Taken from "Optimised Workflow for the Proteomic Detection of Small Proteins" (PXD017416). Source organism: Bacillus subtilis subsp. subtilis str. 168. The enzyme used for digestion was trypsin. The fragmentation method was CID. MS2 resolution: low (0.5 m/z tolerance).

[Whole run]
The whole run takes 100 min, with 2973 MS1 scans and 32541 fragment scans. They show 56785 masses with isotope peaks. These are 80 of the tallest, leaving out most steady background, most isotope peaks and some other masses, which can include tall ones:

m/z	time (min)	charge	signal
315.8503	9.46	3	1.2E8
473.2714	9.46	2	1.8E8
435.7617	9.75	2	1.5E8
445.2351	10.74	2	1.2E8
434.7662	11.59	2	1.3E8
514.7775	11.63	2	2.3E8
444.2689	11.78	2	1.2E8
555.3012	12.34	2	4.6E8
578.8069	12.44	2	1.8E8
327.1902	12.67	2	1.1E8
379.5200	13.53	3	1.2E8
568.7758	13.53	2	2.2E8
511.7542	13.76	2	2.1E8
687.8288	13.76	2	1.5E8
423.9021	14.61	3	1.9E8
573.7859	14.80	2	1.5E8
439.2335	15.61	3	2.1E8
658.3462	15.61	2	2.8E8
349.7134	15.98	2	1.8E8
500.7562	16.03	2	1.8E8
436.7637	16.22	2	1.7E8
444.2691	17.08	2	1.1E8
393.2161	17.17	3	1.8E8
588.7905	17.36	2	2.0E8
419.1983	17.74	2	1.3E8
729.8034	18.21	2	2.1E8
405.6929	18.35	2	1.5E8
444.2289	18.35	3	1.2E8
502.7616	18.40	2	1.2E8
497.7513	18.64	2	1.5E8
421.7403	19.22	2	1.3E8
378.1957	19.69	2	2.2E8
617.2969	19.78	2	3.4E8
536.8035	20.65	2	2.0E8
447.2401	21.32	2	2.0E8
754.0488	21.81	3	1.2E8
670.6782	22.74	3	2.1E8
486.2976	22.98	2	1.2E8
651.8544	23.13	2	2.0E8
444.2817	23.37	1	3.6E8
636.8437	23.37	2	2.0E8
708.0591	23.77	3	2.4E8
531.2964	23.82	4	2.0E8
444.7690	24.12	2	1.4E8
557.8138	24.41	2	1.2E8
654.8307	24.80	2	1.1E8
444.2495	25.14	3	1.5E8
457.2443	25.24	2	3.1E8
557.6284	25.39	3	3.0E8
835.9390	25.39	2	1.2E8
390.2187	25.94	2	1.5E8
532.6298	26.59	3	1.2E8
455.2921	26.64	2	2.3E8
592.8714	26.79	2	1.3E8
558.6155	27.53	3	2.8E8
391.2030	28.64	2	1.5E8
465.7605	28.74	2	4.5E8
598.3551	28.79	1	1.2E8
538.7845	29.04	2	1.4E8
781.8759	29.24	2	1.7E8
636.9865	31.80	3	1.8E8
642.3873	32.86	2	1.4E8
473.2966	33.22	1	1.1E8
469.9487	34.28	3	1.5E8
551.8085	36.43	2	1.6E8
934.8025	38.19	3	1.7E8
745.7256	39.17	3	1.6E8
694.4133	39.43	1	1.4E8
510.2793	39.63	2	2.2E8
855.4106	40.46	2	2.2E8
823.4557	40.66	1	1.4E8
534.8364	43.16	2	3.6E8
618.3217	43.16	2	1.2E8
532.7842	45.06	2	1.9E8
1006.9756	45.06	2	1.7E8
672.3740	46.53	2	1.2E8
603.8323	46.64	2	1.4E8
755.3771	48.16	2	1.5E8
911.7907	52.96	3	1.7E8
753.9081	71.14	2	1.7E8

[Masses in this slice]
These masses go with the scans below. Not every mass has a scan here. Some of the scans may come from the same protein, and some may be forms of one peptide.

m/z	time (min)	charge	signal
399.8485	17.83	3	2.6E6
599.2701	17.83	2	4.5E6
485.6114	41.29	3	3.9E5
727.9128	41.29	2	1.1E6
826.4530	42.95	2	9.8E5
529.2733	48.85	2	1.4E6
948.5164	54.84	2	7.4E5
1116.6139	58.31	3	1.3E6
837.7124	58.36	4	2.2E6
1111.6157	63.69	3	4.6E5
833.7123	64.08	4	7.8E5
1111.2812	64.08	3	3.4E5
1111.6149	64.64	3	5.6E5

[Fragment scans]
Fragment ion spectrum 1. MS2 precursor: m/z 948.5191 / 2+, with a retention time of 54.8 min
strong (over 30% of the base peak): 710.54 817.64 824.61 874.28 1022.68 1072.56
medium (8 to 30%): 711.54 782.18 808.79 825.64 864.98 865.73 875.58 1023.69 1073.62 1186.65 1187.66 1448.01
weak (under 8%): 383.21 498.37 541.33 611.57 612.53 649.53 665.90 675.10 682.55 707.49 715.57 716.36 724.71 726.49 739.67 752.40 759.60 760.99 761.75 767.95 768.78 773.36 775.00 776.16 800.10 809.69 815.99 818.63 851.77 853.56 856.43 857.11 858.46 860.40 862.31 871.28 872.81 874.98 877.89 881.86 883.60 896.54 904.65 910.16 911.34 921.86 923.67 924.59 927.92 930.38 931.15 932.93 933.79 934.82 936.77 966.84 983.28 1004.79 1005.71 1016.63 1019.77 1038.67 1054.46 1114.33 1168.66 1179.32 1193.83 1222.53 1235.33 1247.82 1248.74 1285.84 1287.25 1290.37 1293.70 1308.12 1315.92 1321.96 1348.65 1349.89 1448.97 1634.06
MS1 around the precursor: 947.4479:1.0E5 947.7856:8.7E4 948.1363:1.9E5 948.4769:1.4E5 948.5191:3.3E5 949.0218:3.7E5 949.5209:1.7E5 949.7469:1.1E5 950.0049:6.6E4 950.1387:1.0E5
Fragment ions: 874.28 -> b16++, 824.61 -> b7, 817.64 -> b15++, 710.54 -> b6, 1022.68 -> b9, 1072.56 -> y10, 1186.65 -> y11, 1023.69 -> b9 13C, 1073.62 -> y10 13C, 825.64 -> b7 13C, 1448.01 -> b13, 782.18 -> b14++, 1187.66 -> y11 13C, 711.54 -> b6 13C, 856.43 -> y8-H2O, 1247.82 -> b11, 611.57 -> b5, 1448.97 -> b13 13C, 1248.74 -> b11 13C, 498.37 -> b4, 682.55 -> a6, 1005.71 -> b9-NH3, 1168.66 -> y11-H2O, 612.53 -> b5 13C, 649.53 -> y6, 904.65 -> b8-NH3, 1634.06 -> b15
Top hit: RLIDIVNPTPQTVDALM [0.99]

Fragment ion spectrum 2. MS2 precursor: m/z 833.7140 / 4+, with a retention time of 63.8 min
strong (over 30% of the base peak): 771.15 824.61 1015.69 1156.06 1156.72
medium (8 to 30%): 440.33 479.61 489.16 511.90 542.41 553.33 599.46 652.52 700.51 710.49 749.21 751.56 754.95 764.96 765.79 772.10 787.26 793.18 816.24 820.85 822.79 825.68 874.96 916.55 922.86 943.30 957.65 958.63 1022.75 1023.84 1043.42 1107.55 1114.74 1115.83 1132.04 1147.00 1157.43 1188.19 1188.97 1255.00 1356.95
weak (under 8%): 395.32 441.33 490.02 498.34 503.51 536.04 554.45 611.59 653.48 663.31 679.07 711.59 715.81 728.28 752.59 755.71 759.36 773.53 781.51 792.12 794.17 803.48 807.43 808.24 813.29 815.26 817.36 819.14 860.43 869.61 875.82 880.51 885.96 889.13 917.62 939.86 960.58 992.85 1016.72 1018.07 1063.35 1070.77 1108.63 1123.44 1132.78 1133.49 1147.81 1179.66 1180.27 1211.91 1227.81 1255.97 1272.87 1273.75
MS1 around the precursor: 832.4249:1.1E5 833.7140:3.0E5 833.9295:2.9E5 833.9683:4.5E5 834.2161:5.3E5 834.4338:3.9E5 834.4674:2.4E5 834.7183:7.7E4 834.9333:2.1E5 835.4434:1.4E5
Compared with scan 1, the neutral mass is about 1435.80 Da heavier. Recurring here: that scan's b4, b5, b6, b7 and b9.
Fragment ions: 1156.06 -> y21++, 771.15 -> y21+++, 824.61 -> b7, 957.65 -> y9, 1132.04 -> b20++, 1022.75 -> b9, 710.49 -> b6, 943.30 -> y17++, 511.90 -> b9++, 825.68 -> b7 13C, 958.63 -> y9 13C, 479.61 -> y9++, 1255.00 -> y23++, 599.46 -> y5-H2O, 1023.84 -> b9 13C, 754.95 -> b20+++, 1107.55 -> y20++, 1188.19 -> b21++, 1043.42 -> y19++, 711.59 -> b6 13C, 498.34 -> b4, 992.85 -> y18++, 611.59 -> b5, 773.53 -> y7, 1070.77 -> y10, 860.43 -> y8
Top hit: RLIDIVNPTPQTVDALMRLDLPSGVDIEIK [0.99]

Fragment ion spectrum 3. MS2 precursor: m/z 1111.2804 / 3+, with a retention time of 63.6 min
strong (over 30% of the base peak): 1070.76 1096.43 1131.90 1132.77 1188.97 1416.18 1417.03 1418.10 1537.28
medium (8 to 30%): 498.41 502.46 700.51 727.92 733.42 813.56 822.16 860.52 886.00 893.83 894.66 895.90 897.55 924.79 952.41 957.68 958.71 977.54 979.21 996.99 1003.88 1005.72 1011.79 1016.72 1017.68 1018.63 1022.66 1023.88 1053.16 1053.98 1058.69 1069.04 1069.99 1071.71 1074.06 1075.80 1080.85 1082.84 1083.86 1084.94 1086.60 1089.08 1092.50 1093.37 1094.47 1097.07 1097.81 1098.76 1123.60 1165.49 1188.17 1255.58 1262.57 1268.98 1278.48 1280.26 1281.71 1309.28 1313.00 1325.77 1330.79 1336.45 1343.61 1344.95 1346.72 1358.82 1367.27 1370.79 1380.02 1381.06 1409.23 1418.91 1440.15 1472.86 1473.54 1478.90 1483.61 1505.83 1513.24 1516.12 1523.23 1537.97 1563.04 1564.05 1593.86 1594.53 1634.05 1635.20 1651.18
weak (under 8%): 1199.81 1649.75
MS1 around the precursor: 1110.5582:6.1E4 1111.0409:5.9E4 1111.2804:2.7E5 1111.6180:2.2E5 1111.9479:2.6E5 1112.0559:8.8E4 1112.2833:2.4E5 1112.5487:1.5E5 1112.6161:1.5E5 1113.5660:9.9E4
Same neutral mass as scan 2, in a different charge state and at about the same time. Shared peaks include scan 2's b4, b9, b20++, y8, y9 and y10.
Fragment ions: 1131.90 -> b20++, 1416.18 -> b26++, 1537.28 -> b28++, 1418.10 -> y26++, 1070.76 -> y10, 1563.04 -> b14, 1022.66 -> b9, 957.68 -> y9, 498.41 -> b4, 502.46 -> y4, 1071.71 -> y10 13C, 1280.26 -> b23++, 1564.05 -> b14 13C, 860.52 -> y8, 958.71 -> y9 13C, 1634.05 -> b15, 1005.72 -> b9-NH3
Top hit: RLIDIVNPTPQTVDALMRLDLPSGVDIEIK [0.90]

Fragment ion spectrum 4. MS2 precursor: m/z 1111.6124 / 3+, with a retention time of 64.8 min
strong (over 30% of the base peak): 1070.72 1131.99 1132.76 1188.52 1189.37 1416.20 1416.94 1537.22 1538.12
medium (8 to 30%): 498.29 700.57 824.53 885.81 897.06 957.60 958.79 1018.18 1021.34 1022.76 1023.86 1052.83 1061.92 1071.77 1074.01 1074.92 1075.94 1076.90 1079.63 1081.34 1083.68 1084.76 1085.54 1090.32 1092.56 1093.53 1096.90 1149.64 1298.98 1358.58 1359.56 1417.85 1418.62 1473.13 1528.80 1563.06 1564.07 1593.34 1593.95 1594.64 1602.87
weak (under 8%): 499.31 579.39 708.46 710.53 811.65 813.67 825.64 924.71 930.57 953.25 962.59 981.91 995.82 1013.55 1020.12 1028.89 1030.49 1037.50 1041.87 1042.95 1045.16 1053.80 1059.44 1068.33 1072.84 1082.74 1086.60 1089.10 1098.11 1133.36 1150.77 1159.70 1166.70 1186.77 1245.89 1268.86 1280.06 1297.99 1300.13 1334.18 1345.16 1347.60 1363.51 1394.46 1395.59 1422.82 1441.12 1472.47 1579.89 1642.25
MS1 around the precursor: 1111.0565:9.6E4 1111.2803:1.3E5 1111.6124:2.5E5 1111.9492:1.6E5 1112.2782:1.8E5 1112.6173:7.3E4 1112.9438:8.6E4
Fragment ions: 1131.99 -> b20++, 1416.20 -> b26++, 1537.22 -> b28++, 1188.52 -> b21++, 1070.72 -> y10, 885.81 -> y16++, 498.29 -> b4, 1018.18 -> b18++, 1593.95 -> b29++, 957.60 -> y9, 1298.98 -> y12, 1418.62 -> y26++, 1071.77 -> y10 13C, 958.79 -> y9 13C, 824.53 -> b7, 1022.76 -> b9, 1074.92 -> b19++, 1473.13 -> b27++, 1300.13 -> y12 13C, 710.53 -> b6, 499.31 -> b4 13C
Top hit: RLIDIVNPTPQ[+0.9840]TVDALMRLDLPSGVDIEIK [0.25]; or RLIDIVN[+0.9840]PTPQTVDALMRLDLPSGVDIEIK [0.10]
Same sequence; the site is what is uncertain.

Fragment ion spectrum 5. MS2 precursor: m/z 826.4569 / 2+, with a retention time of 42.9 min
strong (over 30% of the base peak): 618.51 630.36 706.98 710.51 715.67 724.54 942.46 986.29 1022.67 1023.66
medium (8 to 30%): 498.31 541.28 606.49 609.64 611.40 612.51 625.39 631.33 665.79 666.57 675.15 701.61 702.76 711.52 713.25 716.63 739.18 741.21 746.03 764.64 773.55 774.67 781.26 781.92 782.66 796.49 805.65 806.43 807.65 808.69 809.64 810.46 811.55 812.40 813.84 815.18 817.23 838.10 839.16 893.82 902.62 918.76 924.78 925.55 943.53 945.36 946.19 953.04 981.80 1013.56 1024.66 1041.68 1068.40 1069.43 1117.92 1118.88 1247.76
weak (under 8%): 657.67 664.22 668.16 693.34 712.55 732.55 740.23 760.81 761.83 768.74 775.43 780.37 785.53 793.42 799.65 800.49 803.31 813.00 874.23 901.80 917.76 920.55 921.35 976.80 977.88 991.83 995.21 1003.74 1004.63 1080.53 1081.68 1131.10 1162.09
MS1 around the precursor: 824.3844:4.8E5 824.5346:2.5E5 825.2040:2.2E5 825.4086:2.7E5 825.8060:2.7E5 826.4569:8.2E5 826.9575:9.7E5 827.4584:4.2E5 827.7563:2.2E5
Compared with scan 1, this peptide measures about 244.12 Da lighter. The peaks in common include that scan's b4, b5, b6, b9 and b11. Shifted by that mass: scan 1's y11 to 942.46 (y9 here).
Fragment ions: 710.51 -> b6, 1022.67 -> b9, 630.36 -> y6, 942.46 -> y9, 724.54 -> b13++, 1023.66 -> b9 13C, 631.33 -> y6 13C, 711.52 -> b6 13C, 498.31 -> b4, 943.53 -> y9 13C, 611.40 -> b5, 1041.68 -> y10, 612.51 -> b5 13C, 1247.76 -> b11
Top hit: RLIDIVNPTPQTVDA [0.99]

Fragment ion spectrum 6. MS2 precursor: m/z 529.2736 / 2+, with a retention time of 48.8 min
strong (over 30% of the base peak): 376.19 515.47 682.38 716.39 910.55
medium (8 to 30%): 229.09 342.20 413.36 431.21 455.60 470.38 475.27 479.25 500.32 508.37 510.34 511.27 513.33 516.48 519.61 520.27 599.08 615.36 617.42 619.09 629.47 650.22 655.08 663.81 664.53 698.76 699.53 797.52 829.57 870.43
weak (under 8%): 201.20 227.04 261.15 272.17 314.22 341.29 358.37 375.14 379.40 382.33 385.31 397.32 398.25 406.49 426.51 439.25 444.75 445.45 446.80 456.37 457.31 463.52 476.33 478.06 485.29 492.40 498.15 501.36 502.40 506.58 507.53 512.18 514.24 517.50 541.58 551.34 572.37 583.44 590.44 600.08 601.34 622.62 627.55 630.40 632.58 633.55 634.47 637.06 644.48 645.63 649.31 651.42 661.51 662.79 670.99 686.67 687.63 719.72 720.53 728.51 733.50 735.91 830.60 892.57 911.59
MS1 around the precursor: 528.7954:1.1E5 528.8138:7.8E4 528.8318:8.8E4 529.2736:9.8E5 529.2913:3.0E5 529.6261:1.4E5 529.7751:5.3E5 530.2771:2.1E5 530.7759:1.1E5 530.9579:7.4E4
Fragment ions: 682.38 -> b7, 716.39 -> y7, 910.55 -> b9, 376.19 -> y3, 520.27 -> precursor-H2O++, 342.20 -> b3, 229.09 -> b2, 797.52 -> b8, 829.57 -> y8, 508.37 -> b5-H2O, 475.27 -> y4, 201.20 -> a2, 439.25 -> b4, 911.59 -> b9 13C, 601.34 -> y6-H2O, 830.60 -> y8 13C, 261.15 -> y2, 314.22 -> a3, 892.57 -> b9-H2O
Top hit: LDLPSGVDIE [0.99]

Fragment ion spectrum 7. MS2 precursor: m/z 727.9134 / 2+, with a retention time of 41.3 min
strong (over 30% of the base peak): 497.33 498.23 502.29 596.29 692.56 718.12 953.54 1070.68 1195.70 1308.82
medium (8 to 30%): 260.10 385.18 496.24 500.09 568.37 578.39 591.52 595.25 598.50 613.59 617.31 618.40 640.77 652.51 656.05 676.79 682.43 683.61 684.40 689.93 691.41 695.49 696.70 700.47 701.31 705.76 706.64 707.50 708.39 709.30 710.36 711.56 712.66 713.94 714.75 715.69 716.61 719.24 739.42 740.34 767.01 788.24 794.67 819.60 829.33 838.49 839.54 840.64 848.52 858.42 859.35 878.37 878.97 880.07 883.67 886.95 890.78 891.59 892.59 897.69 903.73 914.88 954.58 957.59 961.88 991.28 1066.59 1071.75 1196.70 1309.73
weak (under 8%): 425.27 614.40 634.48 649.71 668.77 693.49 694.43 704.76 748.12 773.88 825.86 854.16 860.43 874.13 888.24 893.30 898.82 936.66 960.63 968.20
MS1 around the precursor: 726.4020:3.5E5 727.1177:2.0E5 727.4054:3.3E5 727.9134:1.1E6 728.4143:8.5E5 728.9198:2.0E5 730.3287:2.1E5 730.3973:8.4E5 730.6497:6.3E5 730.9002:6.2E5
Compared with scan 3, this peptide measures about 1877.01 Da lighter. Shared peaks include that scan's y4, y9 and y10.
Fragment ions: 953.54 -> b9, 1195.70 -> b11, 1308.82 -> b12, 1070.68 -> y10, 502.29 -> y4, 385.18 -> b3, 595.25 -> b5, 1196.70 -> b11 13C, 716.61 -> y6, 1066.59 -> b10, 578.39 -> b5-NH3, 954.58 -> b9 13C, 838.49 -> b8, 957.59 -> y9, 260.10 -> y2, 839.54 -> b8 13C, 682.43 -> b6, 1071.75 -> y10 13C, 739.42 -> b7, 617.31 -> y5, 1309.73 -> b12 13C, 936.66 -> b9-NH3
Top hit: RLDLPSGVDIEIK [0.99]

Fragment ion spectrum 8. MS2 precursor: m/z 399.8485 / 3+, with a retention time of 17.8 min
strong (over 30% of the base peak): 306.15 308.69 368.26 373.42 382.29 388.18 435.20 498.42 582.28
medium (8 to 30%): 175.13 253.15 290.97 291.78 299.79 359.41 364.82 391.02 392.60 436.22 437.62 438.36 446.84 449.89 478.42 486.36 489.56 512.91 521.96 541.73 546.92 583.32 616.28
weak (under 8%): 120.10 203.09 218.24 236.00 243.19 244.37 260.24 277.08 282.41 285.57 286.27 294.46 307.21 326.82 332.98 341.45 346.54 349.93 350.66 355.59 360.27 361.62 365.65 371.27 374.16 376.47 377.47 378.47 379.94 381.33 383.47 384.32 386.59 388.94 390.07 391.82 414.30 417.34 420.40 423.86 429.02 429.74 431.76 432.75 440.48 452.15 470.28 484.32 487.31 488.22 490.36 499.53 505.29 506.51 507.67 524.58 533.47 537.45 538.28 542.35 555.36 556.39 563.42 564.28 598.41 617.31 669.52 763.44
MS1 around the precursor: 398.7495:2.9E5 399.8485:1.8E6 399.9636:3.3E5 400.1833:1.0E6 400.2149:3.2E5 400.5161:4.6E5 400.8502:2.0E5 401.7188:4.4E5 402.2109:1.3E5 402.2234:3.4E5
Fragment ions: 435.20 -> y3, 382.29 -> b6++, 582.28 -> y4, 498.42 -> y7++, 306.15 -> y2, 308.69 -> b5++, 373.42 -> b6-H2O++, 291.78 -> y4++, 299.79 -> b5-H2O++, 616.28 -> b5, 446.84 -> b7++, 436.22 -> y3 13C, 175.13 -> y1, 541.73 -> y8++, 583.32 -> y4 13C, 488.22 -> b4, 203.09 -> b2, 617.31 -> b5 13C, 763.44 -> b6, 120.10 -> immonium F
Top hit: DSREQFEMR [0.99]

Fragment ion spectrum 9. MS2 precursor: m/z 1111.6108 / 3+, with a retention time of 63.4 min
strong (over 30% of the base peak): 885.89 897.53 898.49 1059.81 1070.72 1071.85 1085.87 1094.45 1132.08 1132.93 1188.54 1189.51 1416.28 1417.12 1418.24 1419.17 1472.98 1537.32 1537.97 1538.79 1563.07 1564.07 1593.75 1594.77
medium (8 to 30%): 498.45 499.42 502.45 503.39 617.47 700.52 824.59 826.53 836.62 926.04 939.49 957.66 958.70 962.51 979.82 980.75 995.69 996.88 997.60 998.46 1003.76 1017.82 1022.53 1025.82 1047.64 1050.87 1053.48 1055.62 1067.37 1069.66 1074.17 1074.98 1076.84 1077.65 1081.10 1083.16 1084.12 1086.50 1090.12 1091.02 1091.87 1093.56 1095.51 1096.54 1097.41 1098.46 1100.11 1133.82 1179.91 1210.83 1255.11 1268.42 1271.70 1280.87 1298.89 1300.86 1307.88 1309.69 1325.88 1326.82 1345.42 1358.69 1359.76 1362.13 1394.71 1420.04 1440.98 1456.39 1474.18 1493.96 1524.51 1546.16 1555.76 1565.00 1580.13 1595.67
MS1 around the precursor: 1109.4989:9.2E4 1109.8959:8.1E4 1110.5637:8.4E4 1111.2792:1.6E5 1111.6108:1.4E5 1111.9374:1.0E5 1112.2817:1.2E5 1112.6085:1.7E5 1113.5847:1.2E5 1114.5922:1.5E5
Compared with scan 2, the neutral mass is about 0.98 Da heavier. The peaks in common include scan 2's b4, b7, b20++, b21++, y9 and y10.
Fragment ions: 1132.08 -> b20++, 1188.54 -> b21++, 1416.28 -> b26++, 1537.32 -> b28++, 1472.98 -> b27++, 1564.07 -> b14, 1070.72 -> y10, 1593.75 -> b29++, 885.89 -> y16++, 1059.81 -> y29+++, 1071.85 -> y10 13C, 957.66 -> y9, 498.45 -> b4, 1074.98 -> b19++, 1565.00 -> b14 13C, 958.70 -> y9 13C, 1280.87 -> b23++ or y12-H2O, 824.59 -> b7, 502.45 -> y4, 1362.13 -> y25++, 1298.89 -> y12, 617.47 -> y5
Top hit: RLIDIVNPTPQ[+0.9840]TVDALMRLDLPSGVDIEIK [0.75]

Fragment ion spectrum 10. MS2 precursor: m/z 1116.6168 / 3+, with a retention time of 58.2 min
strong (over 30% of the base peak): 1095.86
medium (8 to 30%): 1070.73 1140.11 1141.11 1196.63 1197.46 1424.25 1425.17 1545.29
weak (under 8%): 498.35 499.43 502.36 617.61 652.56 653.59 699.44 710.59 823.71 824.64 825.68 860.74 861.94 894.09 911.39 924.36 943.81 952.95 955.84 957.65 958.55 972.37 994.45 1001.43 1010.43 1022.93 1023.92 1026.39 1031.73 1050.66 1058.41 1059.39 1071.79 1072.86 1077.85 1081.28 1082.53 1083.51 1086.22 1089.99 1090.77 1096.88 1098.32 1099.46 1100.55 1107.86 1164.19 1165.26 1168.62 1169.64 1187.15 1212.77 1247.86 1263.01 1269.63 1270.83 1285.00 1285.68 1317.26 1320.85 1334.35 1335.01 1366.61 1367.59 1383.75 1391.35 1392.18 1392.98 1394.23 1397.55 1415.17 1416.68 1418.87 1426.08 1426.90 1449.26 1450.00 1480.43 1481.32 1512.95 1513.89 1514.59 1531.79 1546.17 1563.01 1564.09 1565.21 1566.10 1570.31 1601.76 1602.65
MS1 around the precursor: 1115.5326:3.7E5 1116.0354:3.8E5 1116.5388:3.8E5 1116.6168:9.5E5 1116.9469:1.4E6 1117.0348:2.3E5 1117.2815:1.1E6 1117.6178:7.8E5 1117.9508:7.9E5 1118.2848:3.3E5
Compared with scan 2, the neutral mass is about 16.00 Da heavier. The peaks in common include scan 2's b4, y9 and y10. Moved by the same mass, divided by the ion's charge: that scan's b20++ to 1140.11, b21++ to 1196.63.
Fragment ions: 1140.11 -> b20++, 1424.25 -> b26++, 1196.63 -> b21++, 1545.29 -> b28++, 1070.73 -> y10, 1563.01 -> b14, 1564.09 -> b14 13C, 498.35 -> b4, 502.36 -> y4, 957.65 -> y9, 958.55 -> y9 13C
Top hit: RLIDIVNPTPQTVDALM[+15.9949]RLDLPSGVDIEIK [0.99]

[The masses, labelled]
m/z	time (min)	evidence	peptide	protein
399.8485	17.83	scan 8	DSREQFEMR	rpsJ
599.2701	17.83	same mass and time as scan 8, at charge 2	DSREQFEMR	rpsJ
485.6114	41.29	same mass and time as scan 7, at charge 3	RLDLPSGVDIEIK	rpsJ
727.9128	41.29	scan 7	RLDLPSGVDIEIK	rpsJ
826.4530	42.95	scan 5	RLIDIVNPTPQTVDA	rpsJ
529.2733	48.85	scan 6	LDLPSGVDIE	rpsJ
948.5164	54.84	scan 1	RLIDIVNPTPQTVDALM	rpsJ
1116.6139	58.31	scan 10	RLIDIVNPTPQTVDALM[+15.9949]RLDLPSGVDIEIK	rpsJ
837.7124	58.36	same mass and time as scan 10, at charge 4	RLIDIVNPTPQTVDALM[+15.9949]RLDLPSGVDIEIK	rpsJ
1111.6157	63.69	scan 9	RLIDIVNPTPQ[+0.9840]TVDALMRLDLPSGVDIEIK (uncertain)	rpsJ, if the peptide is right
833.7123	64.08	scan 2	RLIDIVNPTPQTVDALMRLDLPSGVDIEIK	rpsJ
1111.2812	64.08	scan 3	RLIDIVNPTPQTVDALMRLDLPSGVDIEIK	rpsJ
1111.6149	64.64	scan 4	RLIDIVNPTPQ[+0.9840]TVDALMRLDLPSGVDIEIK (only a guess)	rpsJ, if the peptide is right

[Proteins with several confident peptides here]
- Scans 1, 2, 3, 5, 6, 7, 8 and 10: 6 peptides of Small ribosomal subunit protein uS10 (rpsJ, P21471). These scans cover residues 60-68 and 72-101 of its 102 residues. Scans 4 and 9 may belong here too.